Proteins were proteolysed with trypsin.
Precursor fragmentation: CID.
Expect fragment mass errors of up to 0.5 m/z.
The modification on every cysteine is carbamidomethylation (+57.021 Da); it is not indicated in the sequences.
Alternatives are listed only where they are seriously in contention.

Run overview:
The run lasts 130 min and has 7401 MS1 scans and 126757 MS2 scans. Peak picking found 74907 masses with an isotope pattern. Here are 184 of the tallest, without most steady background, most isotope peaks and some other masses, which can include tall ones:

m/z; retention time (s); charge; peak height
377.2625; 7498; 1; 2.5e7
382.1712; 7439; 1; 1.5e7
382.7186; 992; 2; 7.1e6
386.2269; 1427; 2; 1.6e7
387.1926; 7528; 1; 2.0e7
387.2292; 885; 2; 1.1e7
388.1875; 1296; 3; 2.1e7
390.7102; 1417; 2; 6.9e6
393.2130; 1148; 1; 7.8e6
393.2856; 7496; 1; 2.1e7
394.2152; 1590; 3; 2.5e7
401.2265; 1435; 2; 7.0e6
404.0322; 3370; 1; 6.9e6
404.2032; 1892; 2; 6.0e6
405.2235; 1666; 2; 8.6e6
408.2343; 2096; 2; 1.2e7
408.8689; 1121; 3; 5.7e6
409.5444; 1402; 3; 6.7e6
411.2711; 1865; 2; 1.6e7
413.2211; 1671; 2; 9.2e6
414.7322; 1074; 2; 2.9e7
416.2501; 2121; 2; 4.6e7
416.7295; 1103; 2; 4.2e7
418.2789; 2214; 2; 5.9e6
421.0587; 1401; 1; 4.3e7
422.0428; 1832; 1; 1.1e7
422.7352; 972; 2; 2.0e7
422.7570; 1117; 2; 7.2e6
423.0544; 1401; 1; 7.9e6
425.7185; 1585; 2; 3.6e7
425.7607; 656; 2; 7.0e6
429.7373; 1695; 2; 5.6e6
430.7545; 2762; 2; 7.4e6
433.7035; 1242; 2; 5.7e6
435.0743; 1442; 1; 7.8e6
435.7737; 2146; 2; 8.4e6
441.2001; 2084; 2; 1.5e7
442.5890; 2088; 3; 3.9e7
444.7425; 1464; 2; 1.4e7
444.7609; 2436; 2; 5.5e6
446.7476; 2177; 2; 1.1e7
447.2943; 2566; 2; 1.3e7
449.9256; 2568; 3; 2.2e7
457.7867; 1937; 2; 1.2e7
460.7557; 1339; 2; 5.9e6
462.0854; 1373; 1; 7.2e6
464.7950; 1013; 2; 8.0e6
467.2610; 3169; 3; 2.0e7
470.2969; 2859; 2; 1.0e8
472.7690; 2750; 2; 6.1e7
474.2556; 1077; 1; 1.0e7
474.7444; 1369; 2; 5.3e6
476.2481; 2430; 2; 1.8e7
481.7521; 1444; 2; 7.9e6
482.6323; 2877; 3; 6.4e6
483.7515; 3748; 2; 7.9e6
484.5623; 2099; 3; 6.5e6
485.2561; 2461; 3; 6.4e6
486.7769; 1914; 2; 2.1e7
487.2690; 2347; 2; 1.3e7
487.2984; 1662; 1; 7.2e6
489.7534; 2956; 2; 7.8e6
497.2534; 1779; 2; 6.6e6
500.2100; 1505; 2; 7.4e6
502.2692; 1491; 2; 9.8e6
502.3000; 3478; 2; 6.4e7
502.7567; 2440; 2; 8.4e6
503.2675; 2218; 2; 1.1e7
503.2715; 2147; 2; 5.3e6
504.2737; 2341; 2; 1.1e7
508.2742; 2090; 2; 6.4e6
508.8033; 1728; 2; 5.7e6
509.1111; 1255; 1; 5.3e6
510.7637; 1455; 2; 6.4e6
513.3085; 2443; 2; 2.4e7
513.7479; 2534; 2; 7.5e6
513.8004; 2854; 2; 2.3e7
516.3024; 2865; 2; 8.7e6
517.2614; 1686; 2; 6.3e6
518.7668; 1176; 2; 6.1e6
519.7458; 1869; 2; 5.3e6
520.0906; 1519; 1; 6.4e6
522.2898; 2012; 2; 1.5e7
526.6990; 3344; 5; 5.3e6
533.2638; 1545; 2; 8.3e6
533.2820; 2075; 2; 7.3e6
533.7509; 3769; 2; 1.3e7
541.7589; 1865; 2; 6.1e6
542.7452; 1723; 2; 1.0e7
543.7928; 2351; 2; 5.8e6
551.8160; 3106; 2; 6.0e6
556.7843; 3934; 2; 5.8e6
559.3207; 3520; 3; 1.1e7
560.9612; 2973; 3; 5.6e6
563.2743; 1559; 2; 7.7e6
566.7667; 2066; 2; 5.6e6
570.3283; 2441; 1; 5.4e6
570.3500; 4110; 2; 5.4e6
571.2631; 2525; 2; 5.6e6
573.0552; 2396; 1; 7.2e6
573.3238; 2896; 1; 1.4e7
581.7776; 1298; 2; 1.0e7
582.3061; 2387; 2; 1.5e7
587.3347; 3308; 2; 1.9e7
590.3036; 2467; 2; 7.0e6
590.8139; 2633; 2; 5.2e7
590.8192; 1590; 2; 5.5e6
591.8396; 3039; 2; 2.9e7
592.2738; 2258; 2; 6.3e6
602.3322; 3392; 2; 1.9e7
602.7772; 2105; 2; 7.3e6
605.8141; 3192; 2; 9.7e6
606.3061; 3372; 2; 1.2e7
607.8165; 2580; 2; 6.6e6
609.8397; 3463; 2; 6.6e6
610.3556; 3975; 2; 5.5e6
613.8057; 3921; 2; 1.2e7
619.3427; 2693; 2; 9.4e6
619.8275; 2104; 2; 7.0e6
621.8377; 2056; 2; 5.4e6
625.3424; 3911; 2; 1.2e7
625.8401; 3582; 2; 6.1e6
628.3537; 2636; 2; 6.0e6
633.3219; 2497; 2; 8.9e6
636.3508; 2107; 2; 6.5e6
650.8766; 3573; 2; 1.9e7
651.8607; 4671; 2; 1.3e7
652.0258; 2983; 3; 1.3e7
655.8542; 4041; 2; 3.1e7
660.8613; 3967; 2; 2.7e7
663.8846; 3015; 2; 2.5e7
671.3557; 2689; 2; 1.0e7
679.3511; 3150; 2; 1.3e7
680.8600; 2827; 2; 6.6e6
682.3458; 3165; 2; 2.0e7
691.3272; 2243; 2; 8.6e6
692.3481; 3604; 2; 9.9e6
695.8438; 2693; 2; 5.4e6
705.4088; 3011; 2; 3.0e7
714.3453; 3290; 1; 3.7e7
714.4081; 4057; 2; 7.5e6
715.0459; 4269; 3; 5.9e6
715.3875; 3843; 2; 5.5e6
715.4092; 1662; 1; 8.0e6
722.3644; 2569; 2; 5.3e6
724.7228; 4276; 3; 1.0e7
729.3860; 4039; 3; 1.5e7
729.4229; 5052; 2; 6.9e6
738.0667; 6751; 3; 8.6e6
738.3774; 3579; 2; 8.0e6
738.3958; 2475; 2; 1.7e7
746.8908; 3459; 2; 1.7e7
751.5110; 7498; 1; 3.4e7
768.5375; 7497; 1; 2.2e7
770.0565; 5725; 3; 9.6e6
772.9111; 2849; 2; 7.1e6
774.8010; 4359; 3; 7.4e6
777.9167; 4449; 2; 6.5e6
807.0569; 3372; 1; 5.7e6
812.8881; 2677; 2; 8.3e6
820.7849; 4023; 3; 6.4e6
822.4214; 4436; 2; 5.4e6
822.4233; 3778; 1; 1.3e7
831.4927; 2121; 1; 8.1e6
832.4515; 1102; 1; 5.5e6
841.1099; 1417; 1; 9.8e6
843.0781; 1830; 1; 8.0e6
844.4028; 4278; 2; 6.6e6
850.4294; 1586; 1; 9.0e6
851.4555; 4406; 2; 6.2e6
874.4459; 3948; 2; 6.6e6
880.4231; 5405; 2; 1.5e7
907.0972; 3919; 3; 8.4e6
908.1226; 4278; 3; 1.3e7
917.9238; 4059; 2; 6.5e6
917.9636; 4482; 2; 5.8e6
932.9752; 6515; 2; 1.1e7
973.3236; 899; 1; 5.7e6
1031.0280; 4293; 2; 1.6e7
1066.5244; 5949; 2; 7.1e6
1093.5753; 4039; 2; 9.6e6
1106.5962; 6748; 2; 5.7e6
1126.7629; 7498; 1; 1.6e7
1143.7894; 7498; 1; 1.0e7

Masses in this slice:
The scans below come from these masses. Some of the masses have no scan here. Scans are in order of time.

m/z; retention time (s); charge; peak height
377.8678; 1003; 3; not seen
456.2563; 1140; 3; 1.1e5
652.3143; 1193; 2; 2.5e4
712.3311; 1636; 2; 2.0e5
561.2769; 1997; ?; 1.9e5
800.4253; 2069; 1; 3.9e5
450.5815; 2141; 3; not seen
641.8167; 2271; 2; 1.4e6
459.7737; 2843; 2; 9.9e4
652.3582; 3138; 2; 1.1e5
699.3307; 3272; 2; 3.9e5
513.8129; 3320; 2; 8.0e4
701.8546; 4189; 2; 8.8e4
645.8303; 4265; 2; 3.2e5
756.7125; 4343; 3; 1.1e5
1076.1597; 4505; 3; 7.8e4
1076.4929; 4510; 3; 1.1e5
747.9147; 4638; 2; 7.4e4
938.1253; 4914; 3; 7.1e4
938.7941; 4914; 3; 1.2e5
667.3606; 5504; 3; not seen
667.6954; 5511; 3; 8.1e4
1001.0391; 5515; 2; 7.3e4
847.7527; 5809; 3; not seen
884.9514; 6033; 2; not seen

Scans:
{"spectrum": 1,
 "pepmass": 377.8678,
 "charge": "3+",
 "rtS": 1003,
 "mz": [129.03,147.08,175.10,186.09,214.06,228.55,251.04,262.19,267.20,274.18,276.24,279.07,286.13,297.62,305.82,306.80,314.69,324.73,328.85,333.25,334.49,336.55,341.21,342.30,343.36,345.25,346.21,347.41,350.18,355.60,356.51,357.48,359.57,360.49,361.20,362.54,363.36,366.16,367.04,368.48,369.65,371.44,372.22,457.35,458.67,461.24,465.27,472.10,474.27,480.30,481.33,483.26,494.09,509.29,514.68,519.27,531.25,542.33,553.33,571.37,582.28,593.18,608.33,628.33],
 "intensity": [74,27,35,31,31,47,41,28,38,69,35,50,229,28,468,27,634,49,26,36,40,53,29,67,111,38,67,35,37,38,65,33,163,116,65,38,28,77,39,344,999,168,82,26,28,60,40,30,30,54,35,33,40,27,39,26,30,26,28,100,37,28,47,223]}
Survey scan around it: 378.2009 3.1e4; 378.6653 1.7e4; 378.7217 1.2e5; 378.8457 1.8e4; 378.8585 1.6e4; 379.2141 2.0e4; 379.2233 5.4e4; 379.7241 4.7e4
Top candidate: AVVTAEGDIEK, 75% / SGGGDSVPISVR as its M+1 isotope, 5%
Interpreted peaks (best match):
147.08: y1
276.24: y2
286.13: b6^2
305.82: b7-H2O^2
314.69: b7^2
343.36: a4
571.37: b6
628.33: b7

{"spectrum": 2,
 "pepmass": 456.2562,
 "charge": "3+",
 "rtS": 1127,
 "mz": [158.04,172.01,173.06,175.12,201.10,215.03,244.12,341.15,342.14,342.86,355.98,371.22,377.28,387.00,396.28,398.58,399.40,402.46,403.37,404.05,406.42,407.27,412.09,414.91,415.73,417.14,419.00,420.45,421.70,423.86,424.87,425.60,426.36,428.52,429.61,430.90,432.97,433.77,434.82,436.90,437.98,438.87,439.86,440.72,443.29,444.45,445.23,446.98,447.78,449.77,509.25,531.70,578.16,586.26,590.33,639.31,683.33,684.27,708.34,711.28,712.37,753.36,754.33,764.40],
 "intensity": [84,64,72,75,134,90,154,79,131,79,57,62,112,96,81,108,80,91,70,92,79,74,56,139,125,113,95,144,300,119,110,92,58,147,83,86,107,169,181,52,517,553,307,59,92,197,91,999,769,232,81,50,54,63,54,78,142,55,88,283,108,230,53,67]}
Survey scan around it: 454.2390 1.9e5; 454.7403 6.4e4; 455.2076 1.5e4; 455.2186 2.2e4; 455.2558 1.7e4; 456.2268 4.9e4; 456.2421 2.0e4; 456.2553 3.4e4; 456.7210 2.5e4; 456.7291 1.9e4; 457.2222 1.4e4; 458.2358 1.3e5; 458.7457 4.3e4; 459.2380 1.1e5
Top candidate: RDPASVGANRVPK, 98%
Interpreted peaks:
244.12: y2
341.15: a3
371.22: y7^2
434.82: b9^2
509.25: b5-H2O
683.33: b7

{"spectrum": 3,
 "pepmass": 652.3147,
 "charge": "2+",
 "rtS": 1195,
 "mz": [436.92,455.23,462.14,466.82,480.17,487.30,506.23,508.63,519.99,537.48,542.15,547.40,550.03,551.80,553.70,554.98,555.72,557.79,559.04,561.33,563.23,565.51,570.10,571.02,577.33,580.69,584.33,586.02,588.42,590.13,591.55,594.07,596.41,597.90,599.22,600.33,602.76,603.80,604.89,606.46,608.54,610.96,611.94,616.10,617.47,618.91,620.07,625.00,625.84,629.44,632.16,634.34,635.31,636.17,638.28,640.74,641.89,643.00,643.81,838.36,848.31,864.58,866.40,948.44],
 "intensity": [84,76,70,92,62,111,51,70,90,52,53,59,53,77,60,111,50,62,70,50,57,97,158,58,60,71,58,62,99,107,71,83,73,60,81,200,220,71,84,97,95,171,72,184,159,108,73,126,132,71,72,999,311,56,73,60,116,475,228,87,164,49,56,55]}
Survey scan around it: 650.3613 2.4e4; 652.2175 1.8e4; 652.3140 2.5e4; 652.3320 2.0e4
Top candidate: AAAAAVEEQGEEK as its M+1 isotope, 55%
Interpreted peaks:
455.23: b6
462.14: y4
584.33: b7
590.13: y5
643.00: prec-H2O^2
848.31: y7

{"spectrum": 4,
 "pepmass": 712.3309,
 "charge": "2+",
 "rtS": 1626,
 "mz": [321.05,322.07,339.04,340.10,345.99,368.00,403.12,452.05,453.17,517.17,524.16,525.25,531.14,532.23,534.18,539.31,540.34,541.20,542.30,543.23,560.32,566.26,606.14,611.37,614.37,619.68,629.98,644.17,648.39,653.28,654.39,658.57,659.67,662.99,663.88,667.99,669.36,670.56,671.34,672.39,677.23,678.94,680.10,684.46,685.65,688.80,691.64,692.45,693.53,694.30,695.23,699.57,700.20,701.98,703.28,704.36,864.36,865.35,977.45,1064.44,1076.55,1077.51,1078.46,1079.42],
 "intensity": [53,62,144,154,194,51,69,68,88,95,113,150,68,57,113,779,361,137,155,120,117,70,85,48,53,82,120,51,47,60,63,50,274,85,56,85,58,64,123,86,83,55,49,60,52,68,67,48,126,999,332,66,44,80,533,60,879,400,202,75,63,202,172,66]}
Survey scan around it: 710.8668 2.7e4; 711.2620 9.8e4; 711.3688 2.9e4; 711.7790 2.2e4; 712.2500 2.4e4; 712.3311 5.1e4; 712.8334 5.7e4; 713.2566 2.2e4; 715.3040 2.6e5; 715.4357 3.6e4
Top candidate: ANSSSLPNSYGGGGR, 99%
Interpreted peaks:
403.12: y5
542.30: b6-H2O
560.32: b6
566.26: y6
619.68: y13^2
653.28: y7
703.28: prec-H2O^2
864.36: y9
865.35: y9 M+1
977.45: y10
1064.44: y11
1078.46: b11
1079.42: b11 M+1

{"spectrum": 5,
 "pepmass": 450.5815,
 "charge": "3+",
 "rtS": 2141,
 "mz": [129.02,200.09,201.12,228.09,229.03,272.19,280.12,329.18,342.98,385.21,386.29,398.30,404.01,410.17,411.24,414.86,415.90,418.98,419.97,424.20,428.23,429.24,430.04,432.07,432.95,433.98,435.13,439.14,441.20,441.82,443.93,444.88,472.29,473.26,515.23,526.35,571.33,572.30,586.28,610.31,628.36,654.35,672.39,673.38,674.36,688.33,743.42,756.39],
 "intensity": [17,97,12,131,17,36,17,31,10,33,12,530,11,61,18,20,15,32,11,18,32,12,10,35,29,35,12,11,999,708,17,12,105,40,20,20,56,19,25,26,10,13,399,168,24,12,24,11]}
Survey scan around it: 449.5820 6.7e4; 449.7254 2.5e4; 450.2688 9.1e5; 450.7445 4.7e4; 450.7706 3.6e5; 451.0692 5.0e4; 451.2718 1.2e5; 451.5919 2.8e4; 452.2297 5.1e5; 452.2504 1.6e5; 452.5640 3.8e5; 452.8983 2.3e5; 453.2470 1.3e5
Top candidate: unidentified

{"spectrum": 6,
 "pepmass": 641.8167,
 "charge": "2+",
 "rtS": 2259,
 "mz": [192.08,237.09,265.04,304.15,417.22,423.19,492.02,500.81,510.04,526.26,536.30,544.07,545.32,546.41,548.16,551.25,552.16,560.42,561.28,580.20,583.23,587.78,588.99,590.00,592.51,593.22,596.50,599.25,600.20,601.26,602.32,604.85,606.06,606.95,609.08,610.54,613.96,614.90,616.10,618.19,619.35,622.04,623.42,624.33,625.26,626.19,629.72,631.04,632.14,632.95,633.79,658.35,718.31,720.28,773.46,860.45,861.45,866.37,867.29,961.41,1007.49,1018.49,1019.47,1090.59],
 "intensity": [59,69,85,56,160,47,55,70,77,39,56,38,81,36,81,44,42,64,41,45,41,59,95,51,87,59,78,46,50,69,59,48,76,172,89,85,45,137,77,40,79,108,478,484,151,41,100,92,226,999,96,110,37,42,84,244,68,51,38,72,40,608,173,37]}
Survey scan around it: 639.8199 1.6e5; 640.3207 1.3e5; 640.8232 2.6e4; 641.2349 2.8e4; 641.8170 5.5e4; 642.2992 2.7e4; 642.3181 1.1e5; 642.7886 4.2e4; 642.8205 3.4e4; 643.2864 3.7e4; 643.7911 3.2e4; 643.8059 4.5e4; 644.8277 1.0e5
Top candidate: YTGTSDLQLER, 99%
Interpreted peaks:
237.09: a2
265.04: b2
417.22: y3
423.19: b4
545.32: y4
546.41: y4 M+1
560.42: y10^2
625.26: b6
626.19: b6 M+1
632.95: prec-H2O^2
658.35: y5
720.28: b7-H2O
773.46: y6
860.45: y7
861.45: y7 M+1
866.37: b8
1018.49: y9
1019.47: y9 M+1
1090.59: b10-H2O

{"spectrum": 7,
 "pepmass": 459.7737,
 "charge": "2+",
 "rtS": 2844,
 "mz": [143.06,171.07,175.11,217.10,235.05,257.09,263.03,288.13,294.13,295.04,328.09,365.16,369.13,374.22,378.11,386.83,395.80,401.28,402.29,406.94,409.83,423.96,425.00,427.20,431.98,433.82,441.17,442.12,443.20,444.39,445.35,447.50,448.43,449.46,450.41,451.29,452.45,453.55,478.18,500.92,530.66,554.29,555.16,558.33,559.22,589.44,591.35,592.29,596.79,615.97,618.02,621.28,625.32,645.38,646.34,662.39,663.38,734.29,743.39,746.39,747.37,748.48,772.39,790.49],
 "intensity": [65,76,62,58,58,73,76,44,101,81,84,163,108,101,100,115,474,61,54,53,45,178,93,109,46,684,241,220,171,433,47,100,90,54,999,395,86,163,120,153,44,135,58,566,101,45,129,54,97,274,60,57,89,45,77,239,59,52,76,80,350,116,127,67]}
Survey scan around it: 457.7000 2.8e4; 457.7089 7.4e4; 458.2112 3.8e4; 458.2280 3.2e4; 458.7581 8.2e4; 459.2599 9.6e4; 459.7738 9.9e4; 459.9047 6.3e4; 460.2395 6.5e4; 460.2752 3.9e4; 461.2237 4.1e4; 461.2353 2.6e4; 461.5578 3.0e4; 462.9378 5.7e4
Top candidate: GAQALLAFK, 99%
Interpreted peaks:
257.09: b3
294.13: y2
328.09: b4
365.16: y3
395.80: y7^2
441.17: b5
450.41: prec-H2O^2
478.18: y4
554.29: b6
555.16: b6 M+1
591.35: y5
592.29: y5 M+1
625.32: b7
645.38: y6-NH3
662.39: y6
663.38: y6 M+1
772.39: b8
790.49: y7

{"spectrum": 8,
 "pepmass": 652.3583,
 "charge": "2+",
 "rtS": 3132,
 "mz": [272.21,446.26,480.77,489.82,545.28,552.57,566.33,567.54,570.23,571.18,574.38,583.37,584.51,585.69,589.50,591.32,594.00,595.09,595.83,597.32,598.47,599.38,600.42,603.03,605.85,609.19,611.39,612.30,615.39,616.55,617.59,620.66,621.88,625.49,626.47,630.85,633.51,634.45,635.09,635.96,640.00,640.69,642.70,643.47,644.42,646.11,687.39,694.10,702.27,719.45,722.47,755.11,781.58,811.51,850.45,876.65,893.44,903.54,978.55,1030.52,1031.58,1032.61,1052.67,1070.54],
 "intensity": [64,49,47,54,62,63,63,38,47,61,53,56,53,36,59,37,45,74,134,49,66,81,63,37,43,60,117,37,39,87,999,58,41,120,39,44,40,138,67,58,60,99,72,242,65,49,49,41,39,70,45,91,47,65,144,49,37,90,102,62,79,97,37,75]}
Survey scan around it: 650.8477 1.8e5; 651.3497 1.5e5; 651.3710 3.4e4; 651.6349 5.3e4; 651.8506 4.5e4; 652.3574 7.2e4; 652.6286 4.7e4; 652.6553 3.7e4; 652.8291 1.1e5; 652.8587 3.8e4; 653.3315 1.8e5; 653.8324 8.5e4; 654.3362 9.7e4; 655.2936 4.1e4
Top candidate: ATVESEIQVLSK, 99%
Interpreted peaks:
272.21: b3
446.26: y4
574.38: y5
599.38: b6-H2O
643.47: prec-H2O^2
687.39: y6
903.54: y8
1032.61: y9
1052.67: b10-H2O
1070.54: b10

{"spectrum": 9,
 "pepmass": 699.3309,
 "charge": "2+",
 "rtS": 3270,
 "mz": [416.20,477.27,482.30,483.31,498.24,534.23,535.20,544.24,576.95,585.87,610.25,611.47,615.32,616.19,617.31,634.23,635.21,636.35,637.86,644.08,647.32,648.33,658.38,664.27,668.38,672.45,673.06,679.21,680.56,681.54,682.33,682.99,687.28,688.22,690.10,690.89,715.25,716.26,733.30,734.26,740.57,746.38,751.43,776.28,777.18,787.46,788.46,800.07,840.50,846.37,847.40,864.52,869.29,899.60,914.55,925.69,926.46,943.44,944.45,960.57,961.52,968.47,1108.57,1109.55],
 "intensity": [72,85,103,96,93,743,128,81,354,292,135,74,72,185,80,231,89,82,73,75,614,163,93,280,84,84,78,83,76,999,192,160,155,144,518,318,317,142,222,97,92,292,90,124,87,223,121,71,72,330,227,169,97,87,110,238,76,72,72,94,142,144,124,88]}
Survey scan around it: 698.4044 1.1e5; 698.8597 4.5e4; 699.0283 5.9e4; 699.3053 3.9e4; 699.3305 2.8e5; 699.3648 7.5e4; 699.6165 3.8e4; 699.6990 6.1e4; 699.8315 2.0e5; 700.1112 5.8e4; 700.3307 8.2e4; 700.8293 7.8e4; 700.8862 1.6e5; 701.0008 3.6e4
Top candidate: ECFNTVIGGLCK, 99%
Interpreted peaks:
477.27: y4
534.23: y5
535.20: y5 M+1
634.23: b5-H2O
647.32: y6
648.33: y6 M+1
690.10: prec-H2O^2
733.30: b6-H2O
746.38: y7
846.37: b7-H2O
847.40: y8
943.44: y9-H2O
944.45: y9-NH3
961.52: y9
1108.57: y10
1109.55: y10 M+1

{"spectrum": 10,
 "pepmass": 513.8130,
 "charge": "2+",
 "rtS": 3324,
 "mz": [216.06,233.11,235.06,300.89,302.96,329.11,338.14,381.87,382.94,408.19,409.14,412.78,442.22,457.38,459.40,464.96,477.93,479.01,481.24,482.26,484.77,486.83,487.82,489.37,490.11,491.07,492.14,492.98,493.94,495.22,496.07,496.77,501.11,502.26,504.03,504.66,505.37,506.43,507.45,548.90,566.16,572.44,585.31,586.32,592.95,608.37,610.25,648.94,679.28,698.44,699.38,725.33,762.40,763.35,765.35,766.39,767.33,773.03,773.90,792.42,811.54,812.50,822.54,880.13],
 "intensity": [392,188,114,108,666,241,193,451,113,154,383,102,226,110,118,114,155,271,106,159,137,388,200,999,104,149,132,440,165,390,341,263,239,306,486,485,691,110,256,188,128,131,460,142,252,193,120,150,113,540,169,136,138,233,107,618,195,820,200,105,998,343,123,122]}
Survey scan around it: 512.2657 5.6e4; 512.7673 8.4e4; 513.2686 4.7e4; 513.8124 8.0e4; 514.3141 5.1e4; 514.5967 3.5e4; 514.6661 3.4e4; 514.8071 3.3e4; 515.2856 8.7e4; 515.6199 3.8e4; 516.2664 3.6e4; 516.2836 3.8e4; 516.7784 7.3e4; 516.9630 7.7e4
Top candidate: SQIIPDIIK, 85%
Interpreted peaks:
216.06: b2
329.11: b3
442.22: b4
504.66: prec-H2O^2
585.31: y5
586.32: y5 M+1
698.44: y6
699.38: y6 M+1
811.54: y7
812.50: y7 M+1

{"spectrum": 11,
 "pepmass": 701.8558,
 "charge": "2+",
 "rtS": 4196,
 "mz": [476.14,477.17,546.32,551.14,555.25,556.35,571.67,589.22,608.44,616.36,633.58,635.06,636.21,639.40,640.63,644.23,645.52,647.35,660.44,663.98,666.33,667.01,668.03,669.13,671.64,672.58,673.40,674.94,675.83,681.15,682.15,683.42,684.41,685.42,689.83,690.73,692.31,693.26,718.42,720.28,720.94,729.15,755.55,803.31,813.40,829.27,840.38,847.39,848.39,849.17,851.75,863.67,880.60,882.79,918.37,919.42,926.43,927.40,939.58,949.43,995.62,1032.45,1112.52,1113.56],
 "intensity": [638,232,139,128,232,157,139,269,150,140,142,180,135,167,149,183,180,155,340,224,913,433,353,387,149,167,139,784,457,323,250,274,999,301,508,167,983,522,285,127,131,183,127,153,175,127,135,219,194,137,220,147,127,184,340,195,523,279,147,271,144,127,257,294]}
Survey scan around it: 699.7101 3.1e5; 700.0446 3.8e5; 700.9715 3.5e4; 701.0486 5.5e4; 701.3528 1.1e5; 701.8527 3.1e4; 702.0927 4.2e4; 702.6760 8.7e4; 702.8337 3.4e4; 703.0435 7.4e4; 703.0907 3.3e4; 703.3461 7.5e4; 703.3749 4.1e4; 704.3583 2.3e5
Top candidate: AVAELAEELWDR as its M+1 isotope, 85%
Interpreted peaks:
476.14: y3
477.17: y3 M+1
555.25: b6
589.22: y4
616.36: y10^2
666.33: b7-H2O or y11^2
684.41: b7
685.42: b7 M+1
692.31: prec-H2O^2
718.42: y5
813.40: b8
847.39: y6
918.37: y7
919.42: y7 M+1
926.43: b9
927.40: b9 M+1
1112.52: b10

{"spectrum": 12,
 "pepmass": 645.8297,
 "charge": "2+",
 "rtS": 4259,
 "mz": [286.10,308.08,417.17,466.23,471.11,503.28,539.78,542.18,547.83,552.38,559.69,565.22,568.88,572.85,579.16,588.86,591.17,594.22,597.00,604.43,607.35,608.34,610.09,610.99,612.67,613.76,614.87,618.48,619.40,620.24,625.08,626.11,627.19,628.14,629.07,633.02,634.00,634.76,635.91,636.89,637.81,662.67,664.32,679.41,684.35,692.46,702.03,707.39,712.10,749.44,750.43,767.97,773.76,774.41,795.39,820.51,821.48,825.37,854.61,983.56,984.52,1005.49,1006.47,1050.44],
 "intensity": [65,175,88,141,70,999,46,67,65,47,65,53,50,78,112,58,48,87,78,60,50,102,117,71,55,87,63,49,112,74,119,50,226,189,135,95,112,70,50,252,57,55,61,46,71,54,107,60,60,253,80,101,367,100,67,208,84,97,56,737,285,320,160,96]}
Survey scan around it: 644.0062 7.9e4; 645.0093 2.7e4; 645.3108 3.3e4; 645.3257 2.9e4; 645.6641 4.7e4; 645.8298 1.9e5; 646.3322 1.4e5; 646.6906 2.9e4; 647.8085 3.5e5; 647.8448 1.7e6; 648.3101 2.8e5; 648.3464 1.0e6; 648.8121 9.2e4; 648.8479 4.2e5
Top candidate: FCYAGLITAFK, 99%
Interpreted peaks:
308.08: b2
466.23: y4
471.11: b3
542.18: b4
636.89: prec-H2O^2
692.46: y6
749.44: y7
750.43: y7 M+1
820.51: y8
821.48: y8 M+1
825.37: b7
983.56: y9
984.52: y9 M+1

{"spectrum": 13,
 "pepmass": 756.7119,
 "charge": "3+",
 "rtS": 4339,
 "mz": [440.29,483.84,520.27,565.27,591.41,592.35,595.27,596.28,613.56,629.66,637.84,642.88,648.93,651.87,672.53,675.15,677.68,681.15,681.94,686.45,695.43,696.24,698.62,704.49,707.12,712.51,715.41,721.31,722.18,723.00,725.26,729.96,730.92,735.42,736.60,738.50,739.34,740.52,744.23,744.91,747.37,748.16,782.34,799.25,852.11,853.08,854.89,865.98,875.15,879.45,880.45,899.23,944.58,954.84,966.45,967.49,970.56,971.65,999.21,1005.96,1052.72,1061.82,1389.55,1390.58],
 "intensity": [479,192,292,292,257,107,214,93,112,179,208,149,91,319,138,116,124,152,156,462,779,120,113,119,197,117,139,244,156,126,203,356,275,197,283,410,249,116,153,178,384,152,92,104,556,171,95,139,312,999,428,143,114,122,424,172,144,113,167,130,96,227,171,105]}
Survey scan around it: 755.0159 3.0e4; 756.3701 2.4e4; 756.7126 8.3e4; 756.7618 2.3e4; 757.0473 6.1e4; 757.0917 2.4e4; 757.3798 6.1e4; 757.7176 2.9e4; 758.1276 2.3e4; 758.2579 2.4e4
Top candidate: YIEHAMSIEDLSPYVPLYK, 90%
Interpreted peaks:
440.29: y7^2
483.84: y8^2
520.27: y4
595.27: b10^2
642.88: b11-H2O^2
651.87: b11^2
686.45: b12-H2O^2
695.43: b12^2
744.23: b13^2
782.34: y6
865.98: b15-H2O^2
875.15: b15^2
879.45: y7
880.45: y7 M+1
966.45: y8
967.49: y8 M+1
1061.82: b18^2
1389.55: b12
1390.58: b12 M+1

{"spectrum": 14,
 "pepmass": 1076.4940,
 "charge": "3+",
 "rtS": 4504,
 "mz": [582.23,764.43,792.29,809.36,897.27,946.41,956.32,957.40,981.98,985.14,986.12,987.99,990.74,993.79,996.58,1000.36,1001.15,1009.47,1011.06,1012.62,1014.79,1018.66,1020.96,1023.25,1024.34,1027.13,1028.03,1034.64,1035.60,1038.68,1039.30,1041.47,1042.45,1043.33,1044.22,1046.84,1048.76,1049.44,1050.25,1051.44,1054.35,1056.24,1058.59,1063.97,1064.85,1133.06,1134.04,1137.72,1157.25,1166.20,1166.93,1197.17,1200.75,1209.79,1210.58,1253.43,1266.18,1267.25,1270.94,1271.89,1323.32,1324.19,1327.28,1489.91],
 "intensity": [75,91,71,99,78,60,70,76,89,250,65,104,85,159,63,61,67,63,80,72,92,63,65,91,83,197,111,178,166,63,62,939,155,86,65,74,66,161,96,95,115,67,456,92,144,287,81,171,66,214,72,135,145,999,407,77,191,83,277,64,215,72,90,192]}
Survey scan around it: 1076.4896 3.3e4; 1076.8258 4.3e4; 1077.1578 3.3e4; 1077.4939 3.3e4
Top candidate: TFSDMNISGTGFGSGSGLSGIGADMDSFASKPK as its M+1 isotope, 90%
Interpreted peaks:
582.23: b5
764.43: y7
792.29: b7-NH3
809.36: b7
956.32: y20^2
985.14: y21^2
993.79: y31^3
1054.35: b10
1058.59: y22^2
1137.72: y24^2
1166.20: y25^2
1200.75: y26-H2O^2
1209.79: y26^2
1253.43: y12
1266.18: y27^2
1323.32: y28^2
1489.91: y31^2

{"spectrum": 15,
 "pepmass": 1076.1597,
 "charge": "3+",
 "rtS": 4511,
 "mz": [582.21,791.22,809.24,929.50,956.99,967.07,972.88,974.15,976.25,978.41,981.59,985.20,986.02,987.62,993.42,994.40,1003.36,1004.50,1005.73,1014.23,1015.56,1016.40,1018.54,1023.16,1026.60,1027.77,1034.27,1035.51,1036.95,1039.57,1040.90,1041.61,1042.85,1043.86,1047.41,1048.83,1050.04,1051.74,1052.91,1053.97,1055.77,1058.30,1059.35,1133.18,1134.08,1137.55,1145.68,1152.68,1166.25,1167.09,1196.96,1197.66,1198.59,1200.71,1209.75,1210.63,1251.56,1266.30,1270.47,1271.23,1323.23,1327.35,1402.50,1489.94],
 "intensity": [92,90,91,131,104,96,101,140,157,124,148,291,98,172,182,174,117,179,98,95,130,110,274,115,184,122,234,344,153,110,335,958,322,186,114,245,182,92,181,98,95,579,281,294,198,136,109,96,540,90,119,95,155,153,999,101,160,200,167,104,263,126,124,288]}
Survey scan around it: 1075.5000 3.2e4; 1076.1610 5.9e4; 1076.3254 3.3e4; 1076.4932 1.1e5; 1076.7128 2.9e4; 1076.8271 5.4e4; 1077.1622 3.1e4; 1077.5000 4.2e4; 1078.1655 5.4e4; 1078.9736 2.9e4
Top candidate: TFSDMNISGTGFGSGSGLSGIGADMDSFASKPK, 90%
Interpreted peaks:
582.21: b5
809.24: b7
985.20: y21^2
987.62: b21^2
1051.74: b23^2
1058.30: y22^2
1137.55: y24^2
1166.25: y25^2
1209.75: y26^2
1266.30: y27^2
1323.23: y28^2
1402.50: b14
1489.94: y31^2

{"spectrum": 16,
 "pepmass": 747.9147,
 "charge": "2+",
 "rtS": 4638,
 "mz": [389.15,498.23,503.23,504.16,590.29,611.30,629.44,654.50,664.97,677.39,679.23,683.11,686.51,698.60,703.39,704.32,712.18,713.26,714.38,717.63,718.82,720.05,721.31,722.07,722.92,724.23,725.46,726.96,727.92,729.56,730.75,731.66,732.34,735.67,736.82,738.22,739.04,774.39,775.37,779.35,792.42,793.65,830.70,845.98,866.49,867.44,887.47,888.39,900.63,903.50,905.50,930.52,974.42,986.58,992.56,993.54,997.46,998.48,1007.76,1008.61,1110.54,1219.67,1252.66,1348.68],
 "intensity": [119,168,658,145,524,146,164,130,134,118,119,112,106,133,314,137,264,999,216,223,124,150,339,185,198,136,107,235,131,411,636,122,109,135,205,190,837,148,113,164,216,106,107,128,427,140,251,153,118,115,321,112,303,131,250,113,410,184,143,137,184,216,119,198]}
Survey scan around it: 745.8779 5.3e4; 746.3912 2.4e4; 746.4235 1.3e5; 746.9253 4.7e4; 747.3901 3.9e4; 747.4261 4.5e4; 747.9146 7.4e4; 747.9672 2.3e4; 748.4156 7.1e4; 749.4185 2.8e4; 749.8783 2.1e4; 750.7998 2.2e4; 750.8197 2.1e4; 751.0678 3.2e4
Top candidate: IATVLMYLSNIEK, 99%
Interpreted peaks:
389.15: y3
498.23: b5
503.23: y4
504.16: y4 M+1
590.29: y5
611.30: b6-H2O
629.44: b6
703.39: y6
704.32: y6 M+1
739.04: prec-H2O^2
774.39: b7-H2O
792.42: b7
866.49: y7
867.44: y7 M+1
887.47: b8-H2O
888.39: b8-H2O M+1
905.50: b8
992.56: b9
993.54: b9 M+1
997.46: y8
998.48: y8 M+1
1110.54: y9
1219.67: b11
1348.68: b12

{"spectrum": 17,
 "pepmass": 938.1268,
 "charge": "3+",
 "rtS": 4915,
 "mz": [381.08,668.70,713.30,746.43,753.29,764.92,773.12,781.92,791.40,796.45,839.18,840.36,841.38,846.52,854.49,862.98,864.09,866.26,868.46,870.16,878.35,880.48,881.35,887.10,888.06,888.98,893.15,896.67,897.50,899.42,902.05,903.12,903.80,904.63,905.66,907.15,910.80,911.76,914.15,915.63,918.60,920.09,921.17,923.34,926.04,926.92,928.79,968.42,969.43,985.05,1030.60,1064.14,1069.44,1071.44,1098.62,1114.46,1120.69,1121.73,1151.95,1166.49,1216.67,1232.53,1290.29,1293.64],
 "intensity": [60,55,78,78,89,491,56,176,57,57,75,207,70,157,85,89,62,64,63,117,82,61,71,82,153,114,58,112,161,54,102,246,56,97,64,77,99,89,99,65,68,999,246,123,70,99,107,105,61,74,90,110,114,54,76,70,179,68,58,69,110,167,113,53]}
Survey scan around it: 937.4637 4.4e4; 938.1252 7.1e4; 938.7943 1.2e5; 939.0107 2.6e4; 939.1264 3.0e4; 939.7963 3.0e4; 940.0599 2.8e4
Top candidate: ELAQLLQAQNALESAYTQSDAGEFSK, 90%
Interpreted peaks:
381.08: y3
746.43: b14-H2O^2
753.29: y7
781.92: b15-H2O^2
796.45: b7
840.36: y8
841.38: y8 M+1
914.15: b17-H2O^2
923.34: b17^2
968.42: y9
969.43: y9 M+1
1030.60: b19^2
1064.14: y20-H2O^2
1069.44: y10
1120.69: y21-H2O^2
1151.95: b22^2
1216.67: b23^2
1232.53: y11
1290.29: b24^2
1293.64: b12

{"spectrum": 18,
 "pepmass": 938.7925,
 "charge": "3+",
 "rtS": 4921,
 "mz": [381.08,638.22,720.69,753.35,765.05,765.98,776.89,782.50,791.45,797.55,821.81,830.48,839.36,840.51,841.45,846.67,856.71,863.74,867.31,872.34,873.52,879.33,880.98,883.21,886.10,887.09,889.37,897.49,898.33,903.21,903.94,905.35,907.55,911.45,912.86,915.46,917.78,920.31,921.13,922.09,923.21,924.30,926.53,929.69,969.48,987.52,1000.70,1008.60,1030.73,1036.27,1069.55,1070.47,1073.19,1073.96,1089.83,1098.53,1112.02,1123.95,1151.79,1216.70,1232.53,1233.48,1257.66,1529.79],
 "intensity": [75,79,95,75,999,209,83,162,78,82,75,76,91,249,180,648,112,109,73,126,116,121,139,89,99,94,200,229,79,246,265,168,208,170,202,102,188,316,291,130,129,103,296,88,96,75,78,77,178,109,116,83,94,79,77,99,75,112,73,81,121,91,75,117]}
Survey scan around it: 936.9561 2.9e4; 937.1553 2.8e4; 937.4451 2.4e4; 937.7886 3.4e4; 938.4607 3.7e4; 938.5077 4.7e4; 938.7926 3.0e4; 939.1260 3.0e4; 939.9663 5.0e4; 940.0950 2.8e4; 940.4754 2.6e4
Top candidate: ELAQLLQAQNALESAYTQSDAGEFSK as its M+2 isotope, 80%
Interpreted peaks:
381.08: y3
638.22: y6
753.35: y7
840.51: y8
863.74: b16-H2O^2
867.31: b8
872.34: b16^2
1030.73: b19^2
1069.55: y10
1070.47: y10 M+1
1073.19: y20^2
1123.95: b21^2
1216.70: b23^2
1232.53: y11
1233.48: y11 M+1

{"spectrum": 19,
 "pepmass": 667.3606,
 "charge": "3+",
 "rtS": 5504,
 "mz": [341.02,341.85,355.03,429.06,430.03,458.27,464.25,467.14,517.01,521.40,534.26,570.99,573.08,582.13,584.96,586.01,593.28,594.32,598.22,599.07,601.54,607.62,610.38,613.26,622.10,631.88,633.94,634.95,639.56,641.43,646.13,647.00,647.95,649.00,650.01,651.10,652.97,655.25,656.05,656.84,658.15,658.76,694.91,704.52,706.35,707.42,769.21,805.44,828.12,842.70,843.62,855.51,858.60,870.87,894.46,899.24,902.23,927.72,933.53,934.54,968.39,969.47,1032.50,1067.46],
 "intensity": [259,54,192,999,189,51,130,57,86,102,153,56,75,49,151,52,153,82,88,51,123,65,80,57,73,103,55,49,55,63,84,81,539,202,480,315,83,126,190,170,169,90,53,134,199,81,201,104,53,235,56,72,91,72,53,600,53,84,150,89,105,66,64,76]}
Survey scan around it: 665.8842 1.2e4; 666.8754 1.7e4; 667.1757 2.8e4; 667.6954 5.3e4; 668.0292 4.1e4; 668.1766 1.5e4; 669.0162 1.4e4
Top candidate: VNAPTEDQIVQVLEFIGK, 90%
Interpreted peaks:
464.25: y4
517.01: y9^2
534.26: b10^2
593.28: y5
598.22: b11^2
647.95: b12^2
694.91: y12^2
704.52: b13^2
706.35: y6
707.42: y6 M+1
805.44: y7
842.70: b15^2
858.60: y15^2
899.24: b16^2
927.72: b17^2
933.53: y8
934.54: y8 M+1
968.39: b9
969.47: b9 M+1
1032.50: y9
1067.46: b10

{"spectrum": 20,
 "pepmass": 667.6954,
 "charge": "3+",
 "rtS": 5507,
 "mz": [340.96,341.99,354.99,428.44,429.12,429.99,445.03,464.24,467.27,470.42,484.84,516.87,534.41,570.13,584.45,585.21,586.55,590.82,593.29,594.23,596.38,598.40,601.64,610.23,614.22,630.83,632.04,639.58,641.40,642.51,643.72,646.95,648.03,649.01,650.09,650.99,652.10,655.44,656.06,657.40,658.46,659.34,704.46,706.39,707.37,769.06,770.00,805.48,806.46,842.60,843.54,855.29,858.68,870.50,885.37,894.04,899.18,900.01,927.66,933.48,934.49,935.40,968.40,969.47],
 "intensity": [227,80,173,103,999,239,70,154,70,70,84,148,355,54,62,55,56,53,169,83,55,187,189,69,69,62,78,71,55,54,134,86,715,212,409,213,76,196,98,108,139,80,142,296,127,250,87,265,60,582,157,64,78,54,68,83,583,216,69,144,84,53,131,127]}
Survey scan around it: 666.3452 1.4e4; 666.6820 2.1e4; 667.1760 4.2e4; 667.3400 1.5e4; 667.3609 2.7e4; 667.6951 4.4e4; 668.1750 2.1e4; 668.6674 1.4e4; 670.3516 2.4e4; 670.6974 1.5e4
Top candidate: VNAPTEDQIVQVLEFIGK as its M+1 isotope, 90%
Interpreted peaks:
464.24: y4
467.27: y8^2
484.84: b9^2
516.87: y9^2
534.41: b10^2
593.29: y5
598.40: b11^2
648.03: b12^2
704.46: b13^2
706.39: y6
707.37: y6 M+1
769.06: b14^2
805.48: y7
806.46: y7 M+1
842.60: b15^2
855.29: b8
894.04: y16^2
899.18: b16^2
927.66: b17^2
933.48: y8
934.49: y8 M+1
968.40: b9

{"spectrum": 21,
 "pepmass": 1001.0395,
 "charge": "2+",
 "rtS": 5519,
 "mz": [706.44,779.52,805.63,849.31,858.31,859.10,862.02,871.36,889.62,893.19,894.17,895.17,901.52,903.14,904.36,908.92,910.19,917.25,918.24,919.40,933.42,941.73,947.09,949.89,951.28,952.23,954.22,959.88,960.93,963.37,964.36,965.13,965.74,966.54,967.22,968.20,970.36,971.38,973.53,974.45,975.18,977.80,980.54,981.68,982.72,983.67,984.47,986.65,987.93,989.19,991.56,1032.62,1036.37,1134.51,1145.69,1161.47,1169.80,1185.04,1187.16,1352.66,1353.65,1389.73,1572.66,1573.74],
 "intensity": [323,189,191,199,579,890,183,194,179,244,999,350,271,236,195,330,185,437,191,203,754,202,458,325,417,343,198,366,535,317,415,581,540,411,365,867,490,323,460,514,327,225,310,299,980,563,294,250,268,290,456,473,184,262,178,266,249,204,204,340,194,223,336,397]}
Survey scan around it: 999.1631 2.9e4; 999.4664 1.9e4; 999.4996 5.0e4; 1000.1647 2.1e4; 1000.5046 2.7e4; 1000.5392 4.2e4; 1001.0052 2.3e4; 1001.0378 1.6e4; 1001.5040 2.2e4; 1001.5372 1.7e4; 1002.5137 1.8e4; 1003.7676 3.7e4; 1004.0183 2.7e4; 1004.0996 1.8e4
Top candidate: VNAPTEDQIVQVLEFIGK as its M+1 isotope, 85%
Interpreted peaks:
706.44: y6
805.63: y7
858.31: y15^2
894.17: y16^2
933.42: y8
968.20: b9
991.56: prec-H2O^2
1032.62: y9
1145.69: y10
1389.73: b13-H2O

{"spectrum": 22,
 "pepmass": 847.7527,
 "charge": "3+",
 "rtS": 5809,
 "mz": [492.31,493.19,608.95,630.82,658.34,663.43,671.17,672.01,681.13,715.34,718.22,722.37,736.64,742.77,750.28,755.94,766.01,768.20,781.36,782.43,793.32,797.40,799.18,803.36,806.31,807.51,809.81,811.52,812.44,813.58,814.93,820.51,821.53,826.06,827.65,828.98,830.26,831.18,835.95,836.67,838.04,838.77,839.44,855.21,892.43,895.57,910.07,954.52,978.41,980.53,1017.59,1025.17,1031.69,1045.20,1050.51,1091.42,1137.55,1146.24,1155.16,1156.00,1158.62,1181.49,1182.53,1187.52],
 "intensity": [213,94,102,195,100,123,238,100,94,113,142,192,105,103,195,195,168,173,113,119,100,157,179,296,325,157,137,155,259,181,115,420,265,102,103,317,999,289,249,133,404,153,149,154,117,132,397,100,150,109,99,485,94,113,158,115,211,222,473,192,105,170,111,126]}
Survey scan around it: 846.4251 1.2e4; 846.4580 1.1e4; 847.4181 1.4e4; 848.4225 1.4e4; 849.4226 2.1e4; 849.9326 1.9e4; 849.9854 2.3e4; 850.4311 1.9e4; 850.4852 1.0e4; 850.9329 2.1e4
Top candidate: KNALDFNDLGATVMDNVTEFLGR as its M+1 isotope, 90%
Interpreted peaks:
492.31: y4
493.19: y4 M+1
630.82: b12^2
722.37: y6
910.07: b17^2
1025.17: b19^2
1050.51: y9
1155.16: b21^2
1181.49: y10
1182.53: y10 M+1

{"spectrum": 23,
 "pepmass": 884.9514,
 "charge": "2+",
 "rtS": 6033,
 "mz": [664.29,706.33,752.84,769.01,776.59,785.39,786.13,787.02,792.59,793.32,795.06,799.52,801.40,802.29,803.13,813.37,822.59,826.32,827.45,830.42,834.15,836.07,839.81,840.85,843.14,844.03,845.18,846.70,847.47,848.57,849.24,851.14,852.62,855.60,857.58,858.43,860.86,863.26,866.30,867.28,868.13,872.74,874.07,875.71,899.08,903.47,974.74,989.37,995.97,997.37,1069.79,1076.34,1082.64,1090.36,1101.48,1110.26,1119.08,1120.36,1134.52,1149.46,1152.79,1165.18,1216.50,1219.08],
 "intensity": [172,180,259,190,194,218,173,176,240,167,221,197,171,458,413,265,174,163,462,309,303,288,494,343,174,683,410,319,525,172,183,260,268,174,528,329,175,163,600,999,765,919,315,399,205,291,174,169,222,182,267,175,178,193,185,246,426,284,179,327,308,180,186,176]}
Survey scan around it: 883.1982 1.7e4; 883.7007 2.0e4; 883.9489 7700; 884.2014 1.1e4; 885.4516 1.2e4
Top candidate: no peptide assigned

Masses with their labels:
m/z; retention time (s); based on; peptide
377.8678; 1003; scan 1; AVVTAEGDIEK (uncertain)
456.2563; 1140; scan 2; RDPASVGANRVPK
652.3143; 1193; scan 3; AAAAAVEEQGEEK as its M+1 isotope (uncertain)
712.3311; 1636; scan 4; ANSSSLPNSYGGGGR
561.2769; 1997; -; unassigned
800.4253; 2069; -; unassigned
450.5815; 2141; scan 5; unassigned
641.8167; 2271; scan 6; YTGTSDLQLER
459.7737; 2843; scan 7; GAQALLAFK
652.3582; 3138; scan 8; ATVESEIQVLSK
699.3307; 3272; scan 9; ECFNTVIGGLCK
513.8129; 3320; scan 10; SQIIPDIIK
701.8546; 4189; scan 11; AVAELAEELWDR as its M+1 isotope
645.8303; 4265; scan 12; FCYAGLITAFK
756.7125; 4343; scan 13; YIEHAMSIEDLSPYVPLYK
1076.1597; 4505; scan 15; TFSDMNISGTGFGSGSGLSGIGADMDSFASKPK
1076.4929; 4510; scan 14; TFSDMNISGTGFGSGSGLSGIGADMDSFASKPK as its M+1 isotope
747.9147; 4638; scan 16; IATVLMYLSNIEK
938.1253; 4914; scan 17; ELAQLLQAQNALESAYTQSDAGEFSK
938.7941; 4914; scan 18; ELAQLLQAQNALESAYTQSDAGEFSK as its M+2 isotope (uncertain)
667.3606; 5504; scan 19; VNAPTEDQIVQVLEFIGK
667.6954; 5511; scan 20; VNAPTEDQIVQVLEFIGK as its M+1 isotope
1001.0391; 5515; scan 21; VNAPTEDQIVQVLEFIGK as its M+1 isotope
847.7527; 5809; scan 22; KNALDFNDLGATVMDNVTEFLGR as its M+1 isotope
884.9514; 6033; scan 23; unassigned